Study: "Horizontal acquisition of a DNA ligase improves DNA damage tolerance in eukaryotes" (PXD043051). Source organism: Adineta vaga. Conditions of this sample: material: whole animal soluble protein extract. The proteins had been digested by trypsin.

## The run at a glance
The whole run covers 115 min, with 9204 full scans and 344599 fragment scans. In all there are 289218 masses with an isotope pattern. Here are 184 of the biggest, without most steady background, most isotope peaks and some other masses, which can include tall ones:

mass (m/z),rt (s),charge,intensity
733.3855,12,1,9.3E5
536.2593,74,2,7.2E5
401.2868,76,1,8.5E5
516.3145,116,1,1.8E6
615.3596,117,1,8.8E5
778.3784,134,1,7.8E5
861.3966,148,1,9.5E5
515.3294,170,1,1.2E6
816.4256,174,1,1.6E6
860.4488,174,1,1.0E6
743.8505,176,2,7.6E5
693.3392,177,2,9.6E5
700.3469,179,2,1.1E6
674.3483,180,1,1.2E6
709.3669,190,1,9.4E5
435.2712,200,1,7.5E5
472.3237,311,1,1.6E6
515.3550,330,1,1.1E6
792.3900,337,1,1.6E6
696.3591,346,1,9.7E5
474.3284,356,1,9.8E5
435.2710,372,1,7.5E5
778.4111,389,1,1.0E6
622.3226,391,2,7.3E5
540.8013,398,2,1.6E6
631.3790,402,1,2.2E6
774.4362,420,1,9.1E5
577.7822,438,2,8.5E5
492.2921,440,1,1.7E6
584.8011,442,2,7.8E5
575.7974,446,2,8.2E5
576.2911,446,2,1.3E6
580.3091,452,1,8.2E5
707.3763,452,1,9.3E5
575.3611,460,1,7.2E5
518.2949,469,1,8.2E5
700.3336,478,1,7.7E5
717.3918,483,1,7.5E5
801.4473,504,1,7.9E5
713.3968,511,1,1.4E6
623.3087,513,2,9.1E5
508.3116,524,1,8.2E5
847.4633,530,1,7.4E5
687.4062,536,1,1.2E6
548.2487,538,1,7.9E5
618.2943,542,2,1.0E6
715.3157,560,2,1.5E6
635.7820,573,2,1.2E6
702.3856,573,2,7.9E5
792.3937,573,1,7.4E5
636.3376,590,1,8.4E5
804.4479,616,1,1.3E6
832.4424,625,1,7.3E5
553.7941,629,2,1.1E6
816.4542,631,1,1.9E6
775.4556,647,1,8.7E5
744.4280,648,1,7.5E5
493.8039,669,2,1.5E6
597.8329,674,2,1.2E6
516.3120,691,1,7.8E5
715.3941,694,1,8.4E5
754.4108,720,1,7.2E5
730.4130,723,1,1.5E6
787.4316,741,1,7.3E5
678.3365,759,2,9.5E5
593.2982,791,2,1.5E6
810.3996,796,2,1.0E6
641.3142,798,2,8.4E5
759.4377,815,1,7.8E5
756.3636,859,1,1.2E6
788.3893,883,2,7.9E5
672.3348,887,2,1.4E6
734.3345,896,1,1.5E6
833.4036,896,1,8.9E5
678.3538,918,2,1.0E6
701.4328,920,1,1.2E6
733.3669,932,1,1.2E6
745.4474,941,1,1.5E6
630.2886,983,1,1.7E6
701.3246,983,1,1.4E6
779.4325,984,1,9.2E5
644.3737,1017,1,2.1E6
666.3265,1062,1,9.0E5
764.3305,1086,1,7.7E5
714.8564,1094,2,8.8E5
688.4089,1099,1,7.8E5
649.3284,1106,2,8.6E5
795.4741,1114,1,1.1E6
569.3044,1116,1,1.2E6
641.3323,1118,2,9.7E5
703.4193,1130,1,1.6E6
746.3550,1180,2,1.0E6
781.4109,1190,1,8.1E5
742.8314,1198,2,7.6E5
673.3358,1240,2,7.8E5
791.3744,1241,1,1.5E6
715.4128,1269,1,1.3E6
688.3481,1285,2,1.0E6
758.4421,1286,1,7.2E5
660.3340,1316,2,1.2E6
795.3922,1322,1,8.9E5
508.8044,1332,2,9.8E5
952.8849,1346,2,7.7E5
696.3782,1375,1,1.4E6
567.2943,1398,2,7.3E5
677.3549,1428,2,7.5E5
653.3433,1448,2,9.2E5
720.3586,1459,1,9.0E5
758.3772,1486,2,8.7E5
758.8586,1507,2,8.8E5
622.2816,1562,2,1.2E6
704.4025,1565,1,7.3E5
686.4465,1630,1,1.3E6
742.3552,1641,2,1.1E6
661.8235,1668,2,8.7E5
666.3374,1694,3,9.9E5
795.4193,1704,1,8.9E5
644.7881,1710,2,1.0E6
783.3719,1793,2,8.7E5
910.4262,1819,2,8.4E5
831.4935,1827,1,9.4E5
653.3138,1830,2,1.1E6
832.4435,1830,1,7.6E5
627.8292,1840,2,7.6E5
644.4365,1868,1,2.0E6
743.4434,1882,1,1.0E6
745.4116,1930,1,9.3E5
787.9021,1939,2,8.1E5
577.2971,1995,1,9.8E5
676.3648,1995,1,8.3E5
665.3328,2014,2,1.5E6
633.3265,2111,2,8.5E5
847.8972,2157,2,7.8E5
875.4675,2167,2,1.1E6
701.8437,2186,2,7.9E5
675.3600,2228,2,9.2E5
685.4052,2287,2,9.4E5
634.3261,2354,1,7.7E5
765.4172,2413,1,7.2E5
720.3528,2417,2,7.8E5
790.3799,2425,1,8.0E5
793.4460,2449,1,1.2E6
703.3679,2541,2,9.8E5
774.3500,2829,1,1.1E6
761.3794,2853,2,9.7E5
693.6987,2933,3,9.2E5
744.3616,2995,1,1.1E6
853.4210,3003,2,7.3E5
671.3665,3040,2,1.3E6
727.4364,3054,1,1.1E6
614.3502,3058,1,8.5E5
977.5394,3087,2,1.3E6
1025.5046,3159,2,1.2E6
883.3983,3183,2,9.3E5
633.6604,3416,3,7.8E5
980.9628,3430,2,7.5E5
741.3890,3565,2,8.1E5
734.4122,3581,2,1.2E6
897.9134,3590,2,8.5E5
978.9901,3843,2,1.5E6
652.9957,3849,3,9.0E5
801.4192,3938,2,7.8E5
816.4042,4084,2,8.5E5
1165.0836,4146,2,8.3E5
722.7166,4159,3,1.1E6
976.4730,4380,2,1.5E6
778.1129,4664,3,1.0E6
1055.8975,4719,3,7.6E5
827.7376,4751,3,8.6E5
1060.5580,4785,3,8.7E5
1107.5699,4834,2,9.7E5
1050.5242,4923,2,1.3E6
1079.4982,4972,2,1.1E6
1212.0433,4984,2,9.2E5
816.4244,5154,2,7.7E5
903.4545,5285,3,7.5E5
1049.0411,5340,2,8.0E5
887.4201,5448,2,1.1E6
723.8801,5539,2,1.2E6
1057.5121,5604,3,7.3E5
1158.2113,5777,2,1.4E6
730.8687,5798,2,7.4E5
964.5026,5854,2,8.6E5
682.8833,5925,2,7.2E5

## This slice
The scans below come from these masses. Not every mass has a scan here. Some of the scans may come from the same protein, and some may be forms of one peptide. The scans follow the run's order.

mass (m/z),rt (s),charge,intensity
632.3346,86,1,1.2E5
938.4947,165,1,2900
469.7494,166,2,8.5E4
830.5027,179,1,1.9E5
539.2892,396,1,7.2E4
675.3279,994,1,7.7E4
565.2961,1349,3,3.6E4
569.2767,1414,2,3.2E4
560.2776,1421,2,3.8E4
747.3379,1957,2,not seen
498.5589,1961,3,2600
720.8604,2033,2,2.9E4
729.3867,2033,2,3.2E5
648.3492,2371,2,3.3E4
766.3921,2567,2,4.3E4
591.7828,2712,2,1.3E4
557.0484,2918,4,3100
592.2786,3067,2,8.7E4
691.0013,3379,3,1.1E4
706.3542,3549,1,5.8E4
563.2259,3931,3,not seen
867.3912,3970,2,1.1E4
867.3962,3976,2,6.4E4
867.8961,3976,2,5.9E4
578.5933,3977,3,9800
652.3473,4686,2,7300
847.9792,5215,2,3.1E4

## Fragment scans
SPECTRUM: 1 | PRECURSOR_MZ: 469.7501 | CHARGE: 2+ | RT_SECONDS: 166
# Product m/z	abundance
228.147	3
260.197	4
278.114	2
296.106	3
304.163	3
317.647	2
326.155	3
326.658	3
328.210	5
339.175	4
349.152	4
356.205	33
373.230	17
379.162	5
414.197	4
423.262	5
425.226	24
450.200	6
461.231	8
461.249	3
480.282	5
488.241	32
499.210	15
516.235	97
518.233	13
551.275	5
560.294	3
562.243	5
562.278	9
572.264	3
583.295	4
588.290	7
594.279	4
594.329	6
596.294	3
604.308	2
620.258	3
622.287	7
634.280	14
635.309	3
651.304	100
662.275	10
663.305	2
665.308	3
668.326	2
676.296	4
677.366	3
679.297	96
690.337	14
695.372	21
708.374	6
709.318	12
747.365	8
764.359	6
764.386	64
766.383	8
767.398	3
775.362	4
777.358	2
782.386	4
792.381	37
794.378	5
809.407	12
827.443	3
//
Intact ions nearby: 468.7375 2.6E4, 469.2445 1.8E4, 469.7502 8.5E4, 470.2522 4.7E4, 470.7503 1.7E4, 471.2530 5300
First choice: RAQC(+57.02)YIK (0.99)
Protein: RNA helicase (JYZ213_LOCUS4680, A0A813S4Z3, Adineta steineri)
Annotation: [(651.30, "a5"), (516.24, "b4"), (679.30, "b5"), (764.39, "a6"), (792.38, "b6"), (356.21, "b3"), (488.24, "a4"), (499.21, "b4-NH3"), (662.28, "b5-NH3"), (461.23, "parent-NH3^2"), (328.21, "a3"), (423.26, "y3"), (782.39, "y6"), (339.18, "b3-NH3"), (260.20, "y2"), (583.30, "y4"), (775.36, "b6-NH3"), (228.15, "b2")]

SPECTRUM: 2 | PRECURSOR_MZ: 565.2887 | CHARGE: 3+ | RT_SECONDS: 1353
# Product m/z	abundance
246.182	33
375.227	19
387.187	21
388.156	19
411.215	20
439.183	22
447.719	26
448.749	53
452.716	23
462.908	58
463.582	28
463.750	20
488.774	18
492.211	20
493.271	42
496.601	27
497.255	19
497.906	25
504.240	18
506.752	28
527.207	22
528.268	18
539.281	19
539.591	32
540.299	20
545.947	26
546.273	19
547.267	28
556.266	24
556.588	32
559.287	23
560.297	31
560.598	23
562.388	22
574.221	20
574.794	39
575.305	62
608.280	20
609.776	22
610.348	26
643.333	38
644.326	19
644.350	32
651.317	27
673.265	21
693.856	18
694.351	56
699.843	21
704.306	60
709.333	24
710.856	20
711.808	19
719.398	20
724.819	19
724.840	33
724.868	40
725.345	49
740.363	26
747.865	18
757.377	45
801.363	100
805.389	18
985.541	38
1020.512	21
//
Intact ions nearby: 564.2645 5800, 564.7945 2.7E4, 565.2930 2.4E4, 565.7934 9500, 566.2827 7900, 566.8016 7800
First choice: (-17.03)-QPVTHYPIERDEVK (0.70)
Protein: Uncharacterized protein (EDS130_LOCUS33500, A0A815HKA7, Adineta ricciae), if the peptide is right
Annotation: [(462.91, "y11^3"), (725.35, "b12^2+i"), (757.38, "y6-H2O"), (493.27, "y8^2"), (574.79, "y9^2"), (643.33, "y10^2"), (985.54, "y8"), (246.18, "y2"), (724.84, "b12^2"), (651.32, "b11-H2O^2"), (740.36, "PIERDE internal"), (709.33, "b6"), (559.29, "parent-H2O^3"), (375.23, "y3"), (546.27, "b5"), (693.86, "y11^2")]

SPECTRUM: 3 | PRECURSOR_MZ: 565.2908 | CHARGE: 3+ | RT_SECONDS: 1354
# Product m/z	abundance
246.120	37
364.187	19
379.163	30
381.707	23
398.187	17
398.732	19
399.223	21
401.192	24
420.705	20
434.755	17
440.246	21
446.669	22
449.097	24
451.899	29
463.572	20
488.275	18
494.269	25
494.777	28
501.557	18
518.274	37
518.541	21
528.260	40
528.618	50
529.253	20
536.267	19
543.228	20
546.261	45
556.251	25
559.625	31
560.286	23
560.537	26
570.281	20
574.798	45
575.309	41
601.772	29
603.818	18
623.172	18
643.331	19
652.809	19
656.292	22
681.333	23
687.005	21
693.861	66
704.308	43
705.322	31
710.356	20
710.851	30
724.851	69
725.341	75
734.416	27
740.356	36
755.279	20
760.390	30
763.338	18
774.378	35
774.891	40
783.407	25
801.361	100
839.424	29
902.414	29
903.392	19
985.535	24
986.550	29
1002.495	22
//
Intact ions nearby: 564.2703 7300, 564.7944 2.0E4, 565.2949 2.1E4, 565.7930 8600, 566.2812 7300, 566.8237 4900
First choice: (-17.03)-QPVTHYPIERDEVK (0.80)
Protein: Uncharacterized protein (EDS130_LOCUS33500, A0A815HKA7, Adineta ricciae), if the peptide is right
Annotation: [(724.85, "b12^2"), (693.86, "y11^2"), (574.80, "y9^2"), (546.26, "b5"), (528.26, "b5-H2O"), (518.27, "a5"), (740.36, "PIERDE internal"), (774.38, "b13^2"), (559.63, "parent-NH3^3"), (783.41, "y13-NH3^2"), (985.54, "y8"), (643.33, "y10^2")]

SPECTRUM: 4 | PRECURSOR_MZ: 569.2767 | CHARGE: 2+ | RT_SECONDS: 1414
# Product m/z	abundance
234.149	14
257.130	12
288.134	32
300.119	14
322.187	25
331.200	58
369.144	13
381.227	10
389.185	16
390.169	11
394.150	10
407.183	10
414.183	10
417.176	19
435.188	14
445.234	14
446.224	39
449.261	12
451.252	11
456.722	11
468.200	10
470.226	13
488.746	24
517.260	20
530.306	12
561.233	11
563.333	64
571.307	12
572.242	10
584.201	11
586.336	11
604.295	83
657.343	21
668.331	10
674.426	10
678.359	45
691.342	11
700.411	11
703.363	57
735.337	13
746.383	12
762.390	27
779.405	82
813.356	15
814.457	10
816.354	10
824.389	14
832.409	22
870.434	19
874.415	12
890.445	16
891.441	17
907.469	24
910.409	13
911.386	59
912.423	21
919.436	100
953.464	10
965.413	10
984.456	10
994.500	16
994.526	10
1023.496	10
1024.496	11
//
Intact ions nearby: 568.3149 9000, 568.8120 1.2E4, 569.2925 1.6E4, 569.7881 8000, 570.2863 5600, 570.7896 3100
First choice: AFSEVSADPSK (0.99)
Protein: a variant or close relative of RNA helicase (JYZ213_LOCUS4680, A0A813S4Z3, Adineta steineri)
Annotation: [(919.44, "y9"), (604.30, "y6"), (331.20, "y3"), (703.36, "y7"), (446.22, "y4"), (288.13, "b3-H2O"), (832.41, "y8"), (517.26, "y5"), (417.18, "b4-H2O"), (234.15, "y2"), (435.19, "b4"), (300.12, "DPS internal")]

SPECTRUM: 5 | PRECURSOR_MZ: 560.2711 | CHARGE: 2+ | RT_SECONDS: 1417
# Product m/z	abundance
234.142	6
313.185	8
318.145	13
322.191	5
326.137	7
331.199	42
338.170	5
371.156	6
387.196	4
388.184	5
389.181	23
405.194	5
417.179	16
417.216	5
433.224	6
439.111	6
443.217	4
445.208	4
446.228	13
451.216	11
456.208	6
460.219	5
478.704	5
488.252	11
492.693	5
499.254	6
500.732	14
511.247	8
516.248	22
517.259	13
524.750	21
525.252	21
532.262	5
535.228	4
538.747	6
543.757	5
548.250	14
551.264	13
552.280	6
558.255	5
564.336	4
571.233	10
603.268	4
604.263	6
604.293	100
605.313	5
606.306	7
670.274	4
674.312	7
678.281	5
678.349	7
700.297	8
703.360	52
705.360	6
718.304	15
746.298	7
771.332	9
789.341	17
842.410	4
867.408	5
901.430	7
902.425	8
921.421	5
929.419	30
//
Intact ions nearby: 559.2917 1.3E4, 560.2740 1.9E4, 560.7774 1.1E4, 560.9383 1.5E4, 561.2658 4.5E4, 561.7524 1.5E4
Against scan 4, the neutral mass is about 18.01 Da lighter. The peaks in common include that scan's y2, y3, y4, y5, y6 and y7. Moved by the same mass: scan 4's b4 to 417.18, y9 to 901.43.
First choice: AFS(-18.01)EVSADPSK (0.55); else AFSE(-18.01)VSADPSK (0.35)
The peaks do not settle the modification site.
Protein: a variant or close relative of RNA helicase (JYZ213_LOCUS4680, A0A813S4Z3, Adineta steineri)
Annotation, assuming the first: [(604.29, "y6"), (703.36, "y7"), (331.20, "y3"), (389.18, "a4"), (516.25, "b5"), (525.25, "y10^2+i"), (524.75, "y10^2"), (789.34, "b8"), (417.18, "b4"), (551.26, "parent-H2O^2"), (446.23, "y4"), (517.26, "y5"), (451.22, "y9^2"), (488.25, "a5"), (771.33, "b8-H2O"), (313.19, "y3-H2O"), (902.43, "y9+i"), (901.43, "y9"), (674.31, "b7"), (499.25, "y5-H2O"), (234.14, "y2"), (371.16, "SADP internal"), (445.21, "FS(-18.01)EV internal"), (603.27, "b6")]

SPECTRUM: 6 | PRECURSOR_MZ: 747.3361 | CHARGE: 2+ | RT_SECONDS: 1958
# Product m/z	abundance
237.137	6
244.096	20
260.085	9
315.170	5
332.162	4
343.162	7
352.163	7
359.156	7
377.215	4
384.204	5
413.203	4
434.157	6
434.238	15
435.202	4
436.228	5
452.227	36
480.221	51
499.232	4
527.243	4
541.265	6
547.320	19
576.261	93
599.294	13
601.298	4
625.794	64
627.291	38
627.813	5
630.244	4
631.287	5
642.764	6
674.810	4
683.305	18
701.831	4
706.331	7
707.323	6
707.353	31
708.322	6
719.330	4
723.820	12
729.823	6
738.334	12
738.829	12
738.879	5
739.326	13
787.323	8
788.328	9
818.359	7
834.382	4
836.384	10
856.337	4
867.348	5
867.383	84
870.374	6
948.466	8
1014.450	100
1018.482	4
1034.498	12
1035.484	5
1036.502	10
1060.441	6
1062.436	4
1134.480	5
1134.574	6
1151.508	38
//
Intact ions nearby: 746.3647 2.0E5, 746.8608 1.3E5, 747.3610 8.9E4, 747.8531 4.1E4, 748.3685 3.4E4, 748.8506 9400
First choice: GADVHFC(+57.02)C(+57.02)LGTTR (0.99)
Protein: Protein HTATIP2 (JYZ213_LOCUS4883, A0A813SBS8, Adineta steineri)
Annotation: [(1014.45, "y8"), (576.26, "y9^2"), (867.38, "y7"), (625.79, "y10^2"), (480.22, "b5"), (1151.51, "y9"), (627.29, "b6"), (452.23, "a5"), (707.35, "y6"), (244.10, "b3"), (547.32, "y5"), (683.31, "y11^2"), (434.24, "y4"), (739.33, "parent-NH3^2+i"), (599.29, "a6"), (738.83, "parent-NH3^2"), (738.33, "parent-H2O^2"), (787.32, "b7"), (343.16, "b4"), (352.16, "DVH internal"), (237.14, "VH internal"), (434.16, "C(+57.02)C(+57.02)L internal"), (1060.44, "b9"), (315.17, "a4"), (384.20, "VHF internal"), (1134.48, "y9-NH3"), (499.23, "DVHF internal"), (377.22, "y3")]

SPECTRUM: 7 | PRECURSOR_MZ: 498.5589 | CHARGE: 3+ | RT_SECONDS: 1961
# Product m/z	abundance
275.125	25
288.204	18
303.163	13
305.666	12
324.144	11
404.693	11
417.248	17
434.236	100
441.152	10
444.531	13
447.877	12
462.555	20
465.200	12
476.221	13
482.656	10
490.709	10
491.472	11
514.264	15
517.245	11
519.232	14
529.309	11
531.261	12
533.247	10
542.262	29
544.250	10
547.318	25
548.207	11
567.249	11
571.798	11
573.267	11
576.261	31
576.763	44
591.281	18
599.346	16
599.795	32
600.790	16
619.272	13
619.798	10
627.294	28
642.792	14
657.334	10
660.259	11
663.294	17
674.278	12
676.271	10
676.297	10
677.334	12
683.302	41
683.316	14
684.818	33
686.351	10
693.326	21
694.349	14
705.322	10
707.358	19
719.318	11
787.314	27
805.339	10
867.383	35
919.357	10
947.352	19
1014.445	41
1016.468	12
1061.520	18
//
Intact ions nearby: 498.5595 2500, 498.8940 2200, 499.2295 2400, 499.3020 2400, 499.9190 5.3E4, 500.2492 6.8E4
The same neutral mass as scan 6, in a different charge state and at about the same time. Recurring here: scan 6's b7, y4, y5, y6, y7, y8, y9^2 and y11^2.
First choice: GADVHFC(+57.02)C(+57.02)LGTTR (0.99)
Protein: Protein HTATIP2 (JYZ213_LOCUS4883, A0A813SBS8, Adineta steineri)
Annotation: [(434.24, "y4"), (576.76, "y9^2+i"), (1014.45, "y8"), (683.30, "y11^2"), (867.38, "y7"), (576.26, "y9^2"), (627.29, "b6"), (787.31, "b7"), (547.32, "y5"), (707.36, "y6"), (947.35, "b8"), (567.25, "y9-H2O^2"), (529.31, "y5-H2O"), (919.36, "a8")]

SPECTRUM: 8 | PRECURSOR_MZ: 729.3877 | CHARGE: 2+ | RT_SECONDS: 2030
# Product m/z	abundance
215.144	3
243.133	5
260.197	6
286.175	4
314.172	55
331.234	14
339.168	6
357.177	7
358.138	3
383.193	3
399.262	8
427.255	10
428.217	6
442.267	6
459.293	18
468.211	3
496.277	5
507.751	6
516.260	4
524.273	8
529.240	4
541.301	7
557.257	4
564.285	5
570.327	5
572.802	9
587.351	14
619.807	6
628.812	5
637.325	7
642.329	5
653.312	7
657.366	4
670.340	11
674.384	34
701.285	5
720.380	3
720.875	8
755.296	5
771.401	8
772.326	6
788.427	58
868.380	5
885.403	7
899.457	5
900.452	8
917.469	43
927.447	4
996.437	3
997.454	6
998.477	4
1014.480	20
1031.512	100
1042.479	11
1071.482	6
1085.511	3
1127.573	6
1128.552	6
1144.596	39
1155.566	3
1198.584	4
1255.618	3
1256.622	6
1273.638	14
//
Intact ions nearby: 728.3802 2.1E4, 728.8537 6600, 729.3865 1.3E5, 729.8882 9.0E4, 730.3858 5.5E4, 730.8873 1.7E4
First choice: ALEINENSQQALK (0.50); else ALELNENSQQALK (0.25); else AIEINENSQQALK (0.25)
The sequence fits with Ile and with Leu.
Protein: RNA helicase (JYZ213_LOCUS4680, A0A813S4Z3, Adineta steineri)
Annotation, assuming the first: [(1031.51, "y9"), (788.43, "y7"), (314.17, "b3"), (917.47, "y8"), (1144.60, "y10"), (674.38, "y6"), (1014.48, "y9-NH3"), (459.29, "y4"), (587.35, "y5"), (1273.64, "y11"), (331.23, "y3"), (670.34, "b6"), (427.26, "b4"), (572.80, "y10^2"), (720.88, "parent-NH3^2"), (771.40, "y7-NH3"), (524.27, "b5-NH3"), (399.26, "a4"), (357.18, "EIN internal"), (637.33, "y11^2"), (653.31, "b6-NH3"), (541.30, "b5"), (442.27, "y4-NH3"), (1127.57, "y10-NH3"), (260.20, "y2"), (1256.62, "y11-NH3"), (339.17, "EIN-H2O internal"), (507.75, "y9-NH3^2"), (899.46, "y8-H2O"), (570.33, "y5-NH3"), (628.81, "y11-NH3^2"), (564.29, "y10-NH3^2"), (243.13, "LE internal"), (286.18, "a3"), (516.26, "y9^2"), (1255.62, "y11-H2O"), (720.38, "parent-H2O^2"), (358.14, "NEN internal")]

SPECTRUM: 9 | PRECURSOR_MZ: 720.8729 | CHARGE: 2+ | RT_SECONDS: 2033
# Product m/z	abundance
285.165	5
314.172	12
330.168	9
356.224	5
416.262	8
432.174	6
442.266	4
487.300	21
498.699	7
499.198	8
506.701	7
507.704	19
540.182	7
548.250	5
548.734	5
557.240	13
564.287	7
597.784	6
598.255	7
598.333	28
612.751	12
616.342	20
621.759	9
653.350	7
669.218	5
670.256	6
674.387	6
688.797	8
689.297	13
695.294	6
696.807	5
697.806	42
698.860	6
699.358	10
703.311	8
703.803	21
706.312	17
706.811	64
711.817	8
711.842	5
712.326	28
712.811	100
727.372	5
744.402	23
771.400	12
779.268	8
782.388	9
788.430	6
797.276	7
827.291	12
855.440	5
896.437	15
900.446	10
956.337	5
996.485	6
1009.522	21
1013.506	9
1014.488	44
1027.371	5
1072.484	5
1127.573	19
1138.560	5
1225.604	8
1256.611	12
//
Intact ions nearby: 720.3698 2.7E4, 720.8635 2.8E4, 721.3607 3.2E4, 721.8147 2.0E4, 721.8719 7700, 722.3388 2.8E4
First choice: no reliable match

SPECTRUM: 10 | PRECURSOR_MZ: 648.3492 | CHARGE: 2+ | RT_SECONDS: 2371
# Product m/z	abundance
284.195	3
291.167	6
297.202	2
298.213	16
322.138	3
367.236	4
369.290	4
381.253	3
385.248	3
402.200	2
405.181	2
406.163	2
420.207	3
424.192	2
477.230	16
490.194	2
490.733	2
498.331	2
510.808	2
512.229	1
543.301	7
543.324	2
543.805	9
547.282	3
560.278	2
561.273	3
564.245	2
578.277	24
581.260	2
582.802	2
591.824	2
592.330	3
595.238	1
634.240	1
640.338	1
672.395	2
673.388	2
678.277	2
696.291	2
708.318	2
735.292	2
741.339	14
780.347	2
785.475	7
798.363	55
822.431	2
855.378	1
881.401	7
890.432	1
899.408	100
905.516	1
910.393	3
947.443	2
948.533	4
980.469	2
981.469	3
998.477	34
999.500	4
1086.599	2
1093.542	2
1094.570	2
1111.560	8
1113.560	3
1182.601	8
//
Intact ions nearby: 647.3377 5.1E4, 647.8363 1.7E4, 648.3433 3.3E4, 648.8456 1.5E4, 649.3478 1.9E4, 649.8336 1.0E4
First choice: IALVTGYTGESGK (0.99)
Protein: Protein HTATIP2 (JYZ213_LOCUS4883, A0A813SBS8, Adineta steineri)
Annotation: [(899.41, "y9"), (798.36, "y8"), (998.48, "y10"), (578.28, "y6"), (477.23, "y5"), (298.21, "b3"), (741.34, "y7"), (1182.60, "y12"), (1111.56, "y11"), (881.40, "y9-H2O"), (291.17, "y3"), (420.21, "y4"), (322.14, "TGY internal"), (547.28, "y11-H2O^2"), (284.20, "ALV internal"), (981.47, "y10-H2O+i"), (498.33, "b5"), (980.47, "y10-H2O"), (582.80, "y12-H2O^2"), (780.35, "y8-H2O"), (402.20, "y4-H2O"), (490.73, "y10-H2O^2"), (1093.54, "y11-H2O")]

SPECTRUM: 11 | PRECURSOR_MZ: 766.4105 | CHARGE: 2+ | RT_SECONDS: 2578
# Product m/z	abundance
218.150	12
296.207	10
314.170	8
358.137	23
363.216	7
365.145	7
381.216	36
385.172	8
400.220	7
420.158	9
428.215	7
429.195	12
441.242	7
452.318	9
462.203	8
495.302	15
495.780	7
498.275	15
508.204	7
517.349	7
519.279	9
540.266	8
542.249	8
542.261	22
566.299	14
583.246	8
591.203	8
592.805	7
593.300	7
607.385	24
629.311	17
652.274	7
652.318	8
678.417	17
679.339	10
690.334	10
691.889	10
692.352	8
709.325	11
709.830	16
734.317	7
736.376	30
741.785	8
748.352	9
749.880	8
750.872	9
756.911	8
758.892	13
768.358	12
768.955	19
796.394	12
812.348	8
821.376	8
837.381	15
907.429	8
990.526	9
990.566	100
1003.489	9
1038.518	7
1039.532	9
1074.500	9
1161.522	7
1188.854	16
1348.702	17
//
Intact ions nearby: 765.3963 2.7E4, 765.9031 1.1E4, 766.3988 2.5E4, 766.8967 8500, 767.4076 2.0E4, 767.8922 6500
First choice: AIENNPQSAILYAK (0.99)
Protein: RNA helicase (JYZ213_LOCUS4680, A0A813S4Z3, Adineta steineri)
Annotation: [(990.57, "y9"), (381.22, "y3"), (607.39, "y5"), (358.14, "ENN internal"), (542.26, "b5"), (678.42, "y6"), (837.38, "b8-NH3"), (218.15, "y2"), (907.43, "b9-H2O"), (314.17, "b3"), (428.22, "b4"), (400.22, "a4"), (1038.52, "b10"), (495.78, "y9^2")]

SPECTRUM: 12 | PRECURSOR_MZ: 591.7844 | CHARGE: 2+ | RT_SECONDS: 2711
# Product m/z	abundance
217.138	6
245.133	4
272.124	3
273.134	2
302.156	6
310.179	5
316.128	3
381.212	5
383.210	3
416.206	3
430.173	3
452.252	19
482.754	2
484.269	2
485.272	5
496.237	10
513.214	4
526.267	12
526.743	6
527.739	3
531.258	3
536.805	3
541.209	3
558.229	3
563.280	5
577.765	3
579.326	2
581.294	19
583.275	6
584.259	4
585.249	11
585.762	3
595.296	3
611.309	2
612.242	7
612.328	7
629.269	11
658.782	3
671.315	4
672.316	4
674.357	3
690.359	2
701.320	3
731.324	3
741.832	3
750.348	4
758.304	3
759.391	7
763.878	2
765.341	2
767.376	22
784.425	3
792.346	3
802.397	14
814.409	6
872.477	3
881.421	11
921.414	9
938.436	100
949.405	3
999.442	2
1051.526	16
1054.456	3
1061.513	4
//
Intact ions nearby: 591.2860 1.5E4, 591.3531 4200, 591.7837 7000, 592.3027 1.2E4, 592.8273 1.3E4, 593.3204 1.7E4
First choice: MLGNWEAAYK (0.99)
Protein: RNA helicase (JYZ213_LOCUS4680, A0A813S4Z3, Adineta steineri)
Annotation: [(938.44, "y8"), (767.38, "y6"), (452.25, "y4"), (581.29, "y5"), (1051.53, "y9"), (526.27, "y9^2"), (585.25, "b5-NH3"), (881.42, "y7"), (921.41, "y8-NH3"), (583.28, "parent-NH3^2"), (217.14, "a2"), (302.16, "b3"), (563.28, "y5-H2O"), (381.21, "y3"), (310.18, "y2"), (245.13, "b2"), (584.26, "b5-H2O"), (750.35, "y6-NH3"), (731.32, "b6"), (430.17, "NWE internal"), (316.13, "WE internal"), (272.12, "EAA internal")]

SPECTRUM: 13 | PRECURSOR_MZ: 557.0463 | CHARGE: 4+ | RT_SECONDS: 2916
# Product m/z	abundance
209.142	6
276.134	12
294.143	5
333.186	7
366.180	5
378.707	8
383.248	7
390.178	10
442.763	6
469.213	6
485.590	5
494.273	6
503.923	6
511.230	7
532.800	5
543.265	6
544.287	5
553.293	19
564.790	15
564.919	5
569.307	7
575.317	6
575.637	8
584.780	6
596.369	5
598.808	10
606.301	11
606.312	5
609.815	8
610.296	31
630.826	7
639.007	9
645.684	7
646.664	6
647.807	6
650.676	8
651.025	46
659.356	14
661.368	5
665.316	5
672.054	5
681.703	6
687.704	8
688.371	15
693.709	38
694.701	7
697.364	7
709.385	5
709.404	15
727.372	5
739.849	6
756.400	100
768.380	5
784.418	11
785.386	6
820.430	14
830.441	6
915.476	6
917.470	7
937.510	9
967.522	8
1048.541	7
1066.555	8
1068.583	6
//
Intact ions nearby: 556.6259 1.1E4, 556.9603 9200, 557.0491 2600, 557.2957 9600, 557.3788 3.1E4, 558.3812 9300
First choice: FQNIRPIDIDEKPFEHVK (0.90)
Protein: Uncharacterized protein (EDS130_LOCUS33500, A0A815HKA7, Adineta ricciae)
Annotation: [(756.40, "b6"), (610.30, "PFEHV internal"), (564.79, "y9^2"), (659.36, "b5"), (276.13, "b2"), (390.18, "b3"), (650.68, "y16^3"), (378.71, "b6^2"), (494.27, "y4-H2O")]

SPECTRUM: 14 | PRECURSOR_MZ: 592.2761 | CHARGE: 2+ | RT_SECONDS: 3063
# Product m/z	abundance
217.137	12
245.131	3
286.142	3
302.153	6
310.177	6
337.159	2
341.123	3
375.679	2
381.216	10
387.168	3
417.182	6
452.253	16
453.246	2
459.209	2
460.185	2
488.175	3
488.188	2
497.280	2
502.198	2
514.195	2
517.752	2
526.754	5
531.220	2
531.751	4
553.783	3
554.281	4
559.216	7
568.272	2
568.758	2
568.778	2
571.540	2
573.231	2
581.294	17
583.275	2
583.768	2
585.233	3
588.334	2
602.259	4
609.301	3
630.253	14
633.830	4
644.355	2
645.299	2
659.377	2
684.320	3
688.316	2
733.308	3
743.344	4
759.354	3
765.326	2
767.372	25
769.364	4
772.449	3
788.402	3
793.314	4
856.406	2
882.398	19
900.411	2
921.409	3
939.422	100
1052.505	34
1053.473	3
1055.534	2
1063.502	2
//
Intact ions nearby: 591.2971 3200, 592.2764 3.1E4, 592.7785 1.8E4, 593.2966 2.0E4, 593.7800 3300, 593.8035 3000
Relative to scan 12, this peptide measures about 0.98 Da heavier. The peaks in common include that scan's b2, b3, y2, y3, y4, y5 and y6. Shifted by that mass, divided by the ion's charge: scan 12's y7 to 882.40, y8 to 939.42, y9 to 1052.51, y9^2 to 526.75.
First choice: MLGN(+0.98)WEAAYK (0.99)
Protein: RNA helicase (JYZ213_LOCUS4680, A0A813S4Z3, Adineta steineri)
Annotation: [(939.42, "y8"), (1052.51, "y9"), (767.37, "y6"), (882.40, "y7"), (581.29, "y5"), (452.25, "y4"), (217.14, "a2"), (381.22, "y3"), (310.18, "y2"), (302.15, "b3"), (417.18, "b4"), (526.75, "y9^2"), (245.13, "b2"), (488.18, "GN(+0.98)WE internal"), (387.17, "WEA internal"), (921.41, "y8-H2O"), (286.14, "LGN(+0.98) internal"), (375.68, "y6-NH3^2"), (583.77, "parent-NH3^2"), (517.75, "y9-H2O^2"), (583.28, "parent-H2O^2")]

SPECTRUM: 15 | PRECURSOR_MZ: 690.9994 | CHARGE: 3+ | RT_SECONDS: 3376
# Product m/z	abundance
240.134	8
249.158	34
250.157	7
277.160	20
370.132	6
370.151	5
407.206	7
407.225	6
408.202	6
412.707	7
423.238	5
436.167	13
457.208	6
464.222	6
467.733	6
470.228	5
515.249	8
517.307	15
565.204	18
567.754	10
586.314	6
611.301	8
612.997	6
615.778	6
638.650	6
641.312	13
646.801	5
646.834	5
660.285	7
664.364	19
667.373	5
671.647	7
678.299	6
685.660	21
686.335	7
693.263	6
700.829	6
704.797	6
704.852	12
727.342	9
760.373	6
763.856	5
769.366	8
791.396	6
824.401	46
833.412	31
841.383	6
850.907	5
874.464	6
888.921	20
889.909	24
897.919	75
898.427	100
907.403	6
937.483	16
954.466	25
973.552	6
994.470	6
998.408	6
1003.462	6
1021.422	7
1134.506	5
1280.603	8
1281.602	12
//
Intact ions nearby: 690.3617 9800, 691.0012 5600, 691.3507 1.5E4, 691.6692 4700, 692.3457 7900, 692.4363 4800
First choice: YIEKEQPDMIC(+57.02)FQELK (0.99)
Protein: exodeoxyribonuclease III (EDS130_LOCUS17595, A0A816C798, Adineta ricciae)
Annotation: [(898.43, "y14^2+i"), (897.92, "y14^2"), (824.40, "y6"), (249.16, "a2"), (833.41, "y13^2"), (954.47, "y15^2"), (888.92, "y14-H2O^2"), (277.16, "b2"), (664.36, "y5"), (937.48, "y7"), (517.31, "y4"), (436.17, "C(+57.02)FQ internal"), (567.75, "b9^2"), (769.37, "y12^2"), (1280.60, "y10"), (515.25, "EKEQ internal"), (412.71, "y6^2"), (1003.46, "b8"), (791.40, "b6"), (615.78, "b10-NH3^2"), (1134.51, "b9")]

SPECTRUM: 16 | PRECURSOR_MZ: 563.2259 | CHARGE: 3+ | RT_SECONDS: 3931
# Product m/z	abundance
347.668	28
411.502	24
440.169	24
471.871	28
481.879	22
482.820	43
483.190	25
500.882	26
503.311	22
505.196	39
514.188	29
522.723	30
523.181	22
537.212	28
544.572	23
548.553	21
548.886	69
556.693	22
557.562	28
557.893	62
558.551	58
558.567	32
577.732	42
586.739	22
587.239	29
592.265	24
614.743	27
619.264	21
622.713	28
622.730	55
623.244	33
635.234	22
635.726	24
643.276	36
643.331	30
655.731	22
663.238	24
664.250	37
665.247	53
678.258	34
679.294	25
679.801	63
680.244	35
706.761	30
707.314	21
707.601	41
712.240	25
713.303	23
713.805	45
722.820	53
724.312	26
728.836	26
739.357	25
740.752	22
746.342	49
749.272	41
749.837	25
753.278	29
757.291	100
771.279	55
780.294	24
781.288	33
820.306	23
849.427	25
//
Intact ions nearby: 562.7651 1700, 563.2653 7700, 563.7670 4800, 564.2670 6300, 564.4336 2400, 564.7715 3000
First choice: not identified

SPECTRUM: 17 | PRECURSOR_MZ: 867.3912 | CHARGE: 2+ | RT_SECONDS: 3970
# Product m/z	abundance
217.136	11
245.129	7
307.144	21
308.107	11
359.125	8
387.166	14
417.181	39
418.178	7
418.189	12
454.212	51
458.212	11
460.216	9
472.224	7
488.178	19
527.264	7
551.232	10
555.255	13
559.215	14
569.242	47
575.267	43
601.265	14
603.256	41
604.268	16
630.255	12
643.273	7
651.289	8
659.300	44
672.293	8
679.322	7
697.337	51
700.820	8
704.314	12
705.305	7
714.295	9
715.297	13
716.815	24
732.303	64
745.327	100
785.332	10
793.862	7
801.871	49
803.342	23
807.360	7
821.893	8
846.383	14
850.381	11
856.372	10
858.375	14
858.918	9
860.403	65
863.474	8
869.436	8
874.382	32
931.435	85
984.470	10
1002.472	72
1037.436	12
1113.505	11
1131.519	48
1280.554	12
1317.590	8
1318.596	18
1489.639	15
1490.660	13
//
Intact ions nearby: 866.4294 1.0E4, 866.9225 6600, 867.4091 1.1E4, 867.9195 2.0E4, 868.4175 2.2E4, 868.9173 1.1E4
Compared with scan 14, the neutral mass is about 550.23 Da heavier. Shared peaks include scan 14's b2 and b4. Moved by the same mass: that scan's y2 to 860.40 (y6 here), y3 to 931.44 (y7 here), y4 to 1002.47 (y8 here), y5 to 1131.52 (y9 here), y6 to 1317.59 (y10 here).
First choice: MLGN(+0.98)WEAAYKDFC(+57.02)K (0.99)
Protein: RNA helicase (JYZ213_LOCUS4680, A0A813S4Z3, Adineta steineri)
Annotation: [(745.33, "y12^2"), (931.44, "y7"), (1002.47, "y8"), (860.40, "y6"), (732.30, "b6"), (697.34, "y5"), (454.21, "y3"), (801.87, "y13^2"), (1131.52, "y9"), (569.24, "y4"), (659.30, "y10^2"), (575.27, "a5"), (603.26, "b5"), (417.18, "b4"), (874.38, "b8"), (716.82, "y11^2"), (803.34, "b7"), (307.14, "y2"), (488.18, "GN(+0.98)WE internal"), (1489.64, "y12"), (387.17, "WEA internal"), (858.38, "parent-H2O^2"), (846.38, "a8"), (1037.44, "b9"), (1280.55, "b11"), (1113.51, "y9-H2O"), (217.14, "a2"), (308.11, "FC(+57.02) internal"), (785.33, "b7-H2O"), (856.37, "b8-H2O"), (551.23, "y4-H2O"), (984.47, "y8-H2O"), (714.30, "b6-H2O"), (1317.59, "y10"), (705.31, "b12-H2O^2"), (679.32, "y5-H2O"), (245.13, "b2")]

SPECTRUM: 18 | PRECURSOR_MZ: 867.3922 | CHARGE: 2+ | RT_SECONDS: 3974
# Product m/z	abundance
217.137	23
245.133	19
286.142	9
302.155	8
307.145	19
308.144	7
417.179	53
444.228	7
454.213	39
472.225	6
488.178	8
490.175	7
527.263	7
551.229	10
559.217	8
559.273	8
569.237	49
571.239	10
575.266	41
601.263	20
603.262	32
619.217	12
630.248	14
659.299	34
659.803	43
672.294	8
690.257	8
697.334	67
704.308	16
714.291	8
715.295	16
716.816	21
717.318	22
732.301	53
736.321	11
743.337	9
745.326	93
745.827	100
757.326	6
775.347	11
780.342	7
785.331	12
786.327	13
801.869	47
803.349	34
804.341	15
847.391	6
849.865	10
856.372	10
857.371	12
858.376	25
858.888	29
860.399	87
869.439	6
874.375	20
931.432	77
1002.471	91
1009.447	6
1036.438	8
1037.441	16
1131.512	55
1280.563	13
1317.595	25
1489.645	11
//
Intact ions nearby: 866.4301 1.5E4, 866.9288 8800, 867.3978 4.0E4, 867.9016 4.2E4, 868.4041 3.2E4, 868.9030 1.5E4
The same precursor as scan 17 and at about the same time. Recurring here: scan 17's y8, y9, y10, y10^2, y11^2, y12, y12^2 and y13^2.
First choice: MLGN(+0.98)WEAAYKDFC(+57.02)K (0.99)
Protein: RNA helicase (JYZ213_LOCUS4680, A0A813S4Z3, Adineta steineri)
Annotation: [(745.83, "y12^2+i"), (745.33, "y12^2"), (1002.47, "y8"), (860.40, "y6"), (931.43, "y7"), (697.33, "y5"), (1131.51, "y9"), (417.18, "b4"), (732.30, "b6"), (569.24, "y4"), (801.87, "y13^2"), (659.80, "y10^2+i"), (575.27, "a5"), (454.21, "y3"), (659.30, "y10^2"), (803.35, "b7"), (603.26, "b5"), (858.89, "parent-NH3^2"), (858.38, "parent-H2O^2"), (1317.60, "y10"), (217.14, "a2"), (717.32, "y11^2+i"), (716.82, "y11^2"), (874.38, "b8"), (245.13, "b2"), (307.15, "y2"), (704.31, "a6"), (1037.44, "b9"), (1280.56, "b11"), (786.33, "b7-NH3"), (785.33, "b7-H2O"), (775.35, "a7"), (736.32, "y12-H2O^2"), (1489.65, "y12"), (551.23, "y4-H2O"), (856.37, "b8-H2O"), (286.14, "LGN(+0.98) internal"), (488.18, "GN(+0.98)WE internal"), (714.29, "b6-H2O"), (302.16, "b3"), (1009.45, "a9")]

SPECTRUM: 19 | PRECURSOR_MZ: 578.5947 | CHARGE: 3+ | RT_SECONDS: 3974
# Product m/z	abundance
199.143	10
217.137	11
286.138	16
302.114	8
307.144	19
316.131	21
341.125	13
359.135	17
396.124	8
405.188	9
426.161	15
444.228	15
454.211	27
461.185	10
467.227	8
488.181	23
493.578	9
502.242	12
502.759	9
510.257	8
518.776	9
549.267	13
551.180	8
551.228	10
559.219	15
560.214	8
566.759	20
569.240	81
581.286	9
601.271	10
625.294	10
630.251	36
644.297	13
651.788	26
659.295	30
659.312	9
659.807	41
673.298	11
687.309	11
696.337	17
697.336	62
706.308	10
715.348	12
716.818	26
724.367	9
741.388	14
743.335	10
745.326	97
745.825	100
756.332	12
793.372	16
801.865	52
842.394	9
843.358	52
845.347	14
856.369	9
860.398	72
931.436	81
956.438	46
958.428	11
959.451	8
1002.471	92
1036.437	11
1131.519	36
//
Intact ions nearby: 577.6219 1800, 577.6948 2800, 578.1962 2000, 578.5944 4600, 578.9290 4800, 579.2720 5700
Same neutral mass as scan 17, at another charge and at about the same time. Recurring here: scan 17's y6, y7, y8, y9, y10^2, y11^2, y12^2 and y13^2.
First choice: MLGN(+0.98)WEAAYKDFC(+57.02)K (0.98)
Protein: RNA helicase (JYZ213_LOCUS4680, A0A813S4Z3, Adineta steineri)
Annotation: [(745.83, "y12^2+i"), (745.33, "y12^2"), (1002.47, "y8"), (931.44, "y7"), (569.24, "y4"), (860.40, "y6"), (697.34, "y5"), (801.87, "y13^2"), (1131.52, "y9"), (659.30, "y10^2"), (454.21, "y3"), (716.82, "y11^2"), (488.18, "GN(+0.98)WE internal"), (316.13, "WE internal"), (307.14, "y2"), (359.14, "GN(+0.98)W internal"), (286.14, "LGN(+0.98) internal"), (217.14, "a2"), (551.23, "y4-H2O"), (842.39, "y6-H2O"), (856.37, "b8-H2O"), (302.11, "N(+0.98)W internal")]

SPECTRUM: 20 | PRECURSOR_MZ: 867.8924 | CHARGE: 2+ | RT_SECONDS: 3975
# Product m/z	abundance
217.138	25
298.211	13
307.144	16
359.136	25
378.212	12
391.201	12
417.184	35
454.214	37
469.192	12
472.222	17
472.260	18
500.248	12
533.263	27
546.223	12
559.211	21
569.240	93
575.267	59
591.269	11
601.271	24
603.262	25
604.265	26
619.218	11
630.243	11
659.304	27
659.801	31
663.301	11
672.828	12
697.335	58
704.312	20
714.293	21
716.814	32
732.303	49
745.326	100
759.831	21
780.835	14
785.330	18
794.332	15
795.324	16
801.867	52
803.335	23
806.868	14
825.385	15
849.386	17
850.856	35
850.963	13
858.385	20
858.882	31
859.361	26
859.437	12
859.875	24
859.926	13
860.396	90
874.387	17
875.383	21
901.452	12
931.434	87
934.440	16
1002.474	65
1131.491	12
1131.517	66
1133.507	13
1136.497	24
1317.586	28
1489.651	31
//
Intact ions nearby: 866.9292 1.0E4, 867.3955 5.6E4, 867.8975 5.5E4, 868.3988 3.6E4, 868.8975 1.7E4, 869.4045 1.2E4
First choice: MLGN(+0.98)WEAAYKDFC(+57.02)K isolated at M+1 (0.90)
Protein: RNA helicase (JYZ213_LOCUS4680, A0A813S4Z3, Adineta steineri)
Annotation: [(745.33, "y12^2"), (569.24, "y4"), (860.40, "y6"), (931.43, "y7"), (1131.52, "y9"), (1002.47, "y8"), (575.27, "a5"), (697.34, "y5"), (801.87, "y13^2"), (732.30, "b6"), (454.21, "y3"), (417.18, "b4"), (716.81, "y11^2"), (1489.65, "y12"), (858.88, "parent-NH3^2"), (659.80, "y10^2+i"), (1317.59, "y10"), (659.30, "y10^2"), (604.27, "b5+i"), (603.26, "b5"), (217.14, "a2"), (359.14, "GN(+0.98)W internal"), (803.34, "b7"), (875.38, "b8+i"), (714.29, "b6-H2O"), (704.31, "a6"), (858.39, "parent-H2O^2"), (785.33, "b7-H2O"), (472.22, "LGN(+0.98)W internal"), (874.39, "b8"), (307.14, "y2"), (794.33, "b13^2"), (391.20, "KDF internal")]

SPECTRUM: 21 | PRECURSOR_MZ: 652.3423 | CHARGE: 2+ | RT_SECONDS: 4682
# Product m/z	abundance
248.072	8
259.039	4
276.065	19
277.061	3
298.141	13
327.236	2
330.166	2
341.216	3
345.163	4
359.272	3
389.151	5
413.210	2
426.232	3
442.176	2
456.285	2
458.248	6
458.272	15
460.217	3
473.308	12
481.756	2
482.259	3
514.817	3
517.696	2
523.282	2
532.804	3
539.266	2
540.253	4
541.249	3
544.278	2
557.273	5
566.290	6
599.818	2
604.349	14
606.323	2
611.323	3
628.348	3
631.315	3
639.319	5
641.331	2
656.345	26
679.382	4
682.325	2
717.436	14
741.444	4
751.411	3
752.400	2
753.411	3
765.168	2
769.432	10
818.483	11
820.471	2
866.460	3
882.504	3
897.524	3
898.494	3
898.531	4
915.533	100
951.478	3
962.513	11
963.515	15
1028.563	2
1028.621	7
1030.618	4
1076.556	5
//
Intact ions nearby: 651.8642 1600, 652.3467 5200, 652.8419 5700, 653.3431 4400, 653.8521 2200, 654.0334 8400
First choice: DC(+57.02)LPTIMNVLK (0.99)
Protein: Uncharacterized protein (XAT740_LOCUS24489, A0A814XNA9, Adineta ricciae)
Annotation: [(915.53, "y8"), (656.35, "PTIMNV internal"), (276.07, "b2"), (458.27, "y8^2"), (604.35, "y5"), (717.44, "y6"), (473.31, "y4"), (818.48, "y7"), (248.07, "a2"), (1028.62, "y9"), (458.25, "IMNV internal"), (389.15, "b3"), (557.27, "PTIMN internal"), (345.16, "MNV internal"), (359.27, "y3"), (897.52, "y8-H2O"), (514.82, "y9^2"), (898.49, "y8-NH3"), (456.29, "y4-NH3"), (682.33, "b6-H2O")]

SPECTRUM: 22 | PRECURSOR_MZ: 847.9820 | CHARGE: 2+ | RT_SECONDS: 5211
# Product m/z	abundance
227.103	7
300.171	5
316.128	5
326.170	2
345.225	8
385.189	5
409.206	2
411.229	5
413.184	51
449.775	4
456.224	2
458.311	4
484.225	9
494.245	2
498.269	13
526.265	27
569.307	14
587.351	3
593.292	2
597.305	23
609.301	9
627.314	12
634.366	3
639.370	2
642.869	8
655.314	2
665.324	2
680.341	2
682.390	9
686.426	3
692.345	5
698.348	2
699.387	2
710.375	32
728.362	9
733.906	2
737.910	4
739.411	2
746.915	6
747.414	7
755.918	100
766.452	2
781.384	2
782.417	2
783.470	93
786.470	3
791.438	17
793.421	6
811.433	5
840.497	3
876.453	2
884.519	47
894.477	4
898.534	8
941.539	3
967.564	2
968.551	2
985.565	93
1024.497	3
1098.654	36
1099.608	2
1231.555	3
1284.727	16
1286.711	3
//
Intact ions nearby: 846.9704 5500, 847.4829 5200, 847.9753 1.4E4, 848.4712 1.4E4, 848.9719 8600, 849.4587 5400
First choice: IAPEWITTPVEILGR (0.99)
Protein: Protein HTATIP2 (JYZ213_LOCUS4883, A0A813SBS8, Adineta steineri)
Annotation: [(755.92, "y13^2"), (783.47, "y7"), (985.57, "y9"), (413.18, "PEW internal"), (884.52, "y8"), (1098.65, "y10"), (710.38, "b6"), (526.27, "PEWI internal"), (597.31, "b5"), (791.44, "y14^2"), (1284.73, "y11"), (569.31, "a5"), (627.31, "PEWIT internal"), (682.39, "a6"), (728.36, "PEWITT internal"), (345.23, "y3"), (642.87, "y11^2"), (227.10, "PE internal"), (747.41, "y13-NH3^2"), (746.92, "y13-H2O^2"), (793.42, "b7-H2O"), (316.13, "EW internal"), (300.17, "WI internal"), (411.23, "b4"), (811.43, "b7"), (894.48, "b8-H2O"), (458.31, "y4"), (634.37, "y11-NH3^2"), (587.35, "y5"), (686.43, "y6"), (967.56, "y9-H2O"), (968.55, "y9-NH3"), (766.45, "y7-NH3"), (782.42, "y14-H2O^2"), (326.17, "PVE internal")]

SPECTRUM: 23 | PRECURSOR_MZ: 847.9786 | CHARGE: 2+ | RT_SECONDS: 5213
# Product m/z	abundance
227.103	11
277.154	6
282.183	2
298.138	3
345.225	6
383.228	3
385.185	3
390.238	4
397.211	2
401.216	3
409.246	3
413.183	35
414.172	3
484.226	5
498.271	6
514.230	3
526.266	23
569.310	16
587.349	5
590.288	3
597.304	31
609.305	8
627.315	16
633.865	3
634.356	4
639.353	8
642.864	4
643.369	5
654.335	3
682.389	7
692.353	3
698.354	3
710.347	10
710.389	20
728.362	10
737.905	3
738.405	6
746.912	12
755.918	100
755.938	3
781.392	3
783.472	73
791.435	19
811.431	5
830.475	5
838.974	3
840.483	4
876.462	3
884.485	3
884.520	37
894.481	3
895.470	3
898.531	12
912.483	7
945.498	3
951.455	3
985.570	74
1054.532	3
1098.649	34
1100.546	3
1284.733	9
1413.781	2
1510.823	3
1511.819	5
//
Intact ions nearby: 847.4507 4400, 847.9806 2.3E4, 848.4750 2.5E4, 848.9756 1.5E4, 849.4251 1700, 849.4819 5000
Same precursor as scan 22 and at about the same time. Shared peaks include scan 22's y7, y8, y9, y10, y11, y11^2, y13^2 and y14^2.
First choice: IAPEWITTPVEILGR (0.99)
Protein: Protein HTATIP2 (JYZ213_LOCUS4883, A0A813SBS8, Adineta steineri)
Annotation: [(755.92, "y13^2"), (985.57, "y9"), (783.47, "y7"), (884.52, "y8"), (413.18, "PEW internal"), (1098.65, "y10"), (597.30, "b5"), (526.27, "PEWI internal"), (710.39, "b6"), (791.44, "y14^2"), (569.31, "a5"), (627.32, "PEWIT internal"), (746.91, "y13-H2O^2"), (227.10, "PE internal"), (728.36, "PEWITT internal"), (1284.73, "y11"), (912.48, "b8"), (682.39, "a6"), (345.23, "y3"), (587.35, "y5"), (811.43, "b7"), (643.37, "y11^2+i"), (1511.82, "y13+i"), (634.36, "y11-NH3^2"), (642.86, "y11^2"), (298.14, "APE internal"), (884.49, "a8"), (838.97, "parent-H2O^2"), (894.48, "b8-H2O"), (1510.82, "y13"), (633.87, "y11-H2O^2"), (401.22, "WIT internal"), (282.18, "b3"), (1413.78, "y12")]

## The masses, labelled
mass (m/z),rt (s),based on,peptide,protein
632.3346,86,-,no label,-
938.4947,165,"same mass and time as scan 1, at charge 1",RAQC(+57.02)YIK,RNA helicase (A0A813S4Z3)
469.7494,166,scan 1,RAQC(+57.02)YIK,RNA helicase (A0A813S4Z3)
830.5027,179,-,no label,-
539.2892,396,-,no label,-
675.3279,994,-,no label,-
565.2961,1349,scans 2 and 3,(-17.03)-QPVTHYPIERDEVK (uncertain),"Uncharacterized protein (A0A815HKA7), if the peptide is right"
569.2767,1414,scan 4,AFSEVSADPSK,a variant or close relative of RNA helicase (A0A813S4Z3)
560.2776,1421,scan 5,AFS(-18.01)EVSADPSK (site uncertain),a variant or close relative of RNA helicase (A0A813S4Z3)
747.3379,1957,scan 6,GADVHFC(+57.02)C(+57.02)LGTTR,Protein HTATIP2 (A0A813SBS8)
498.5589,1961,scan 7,GADVHFC(+57.02)C(+57.02)LGTTR,Protein HTATIP2 (A0A813SBS8)
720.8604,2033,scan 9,no label,-
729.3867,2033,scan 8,ALEINENSQQALK (I or L uncertain),RNA helicase (A0A813S4Z3)
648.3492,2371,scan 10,IALVTGYTGESGK,Protein HTATIP2 (A0A813SBS8)
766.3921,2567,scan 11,AIENNPQSAILYAK,RNA helicase (A0A813S4Z3)
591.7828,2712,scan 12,MLGNWEAAYK,RNA helicase (A0A813S4Z3)
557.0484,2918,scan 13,FQNIRPIDIDEKPFEHVK,Uncharacterized protein (A0A815HKA7)
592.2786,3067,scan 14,MLGN(+0.98)WEAAYK,RNA helicase (A0A813S4Z3)
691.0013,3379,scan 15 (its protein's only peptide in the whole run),YIEKEQPDMIC(+57.02)FQELK,exodeoxyribonuclease III (A0A816C798) (rests on one peptide)
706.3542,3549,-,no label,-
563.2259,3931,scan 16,no label,-
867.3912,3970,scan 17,MLGN(+0.98)WEAAYKDFC(+57.02)K,RNA helicase (A0A813S4Z3)
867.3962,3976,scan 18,MLGN(+0.98)WEAAYKDFC(+57.02)K,RNA helicase (A0A813S4Z3)
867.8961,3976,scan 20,MLGN(+0.98)WEAAYKDFC(+57.02)K isolated at M+1,RNA helicase (A0A813S4Z3)
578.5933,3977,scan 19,MLGN(+0.98)WEAAYKDFC(+57.02)K,RNA helicase (A0A813S4Z3)
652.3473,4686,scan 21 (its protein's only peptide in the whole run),DC(+57.02)LPTIMNVLK,Uncharacterized protein (A0A814XNA9) (rests on one peptide)
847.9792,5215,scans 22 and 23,IAPEWITTPVEILGR,Protein HTATIP2 (A0A813SBS8)

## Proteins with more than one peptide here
- Scans 1, 4, 5, 8, 11, 12, 14, 17, 18, 19 and 20: 6 peptides of RNA helicase (JYZ213_LOCUS4680, A0A813S4Z3, Adineta steineri) or of its close relatives.
- Scans 6, 7, 10, 22 and 23: 3 peptides of Protein HTATIP2 (JYZ213_LOCUS4883, A0A813SBS8, Adineta steineri). These scans cover residues 6-18, 71-83 and 182-196 of its 239 residues.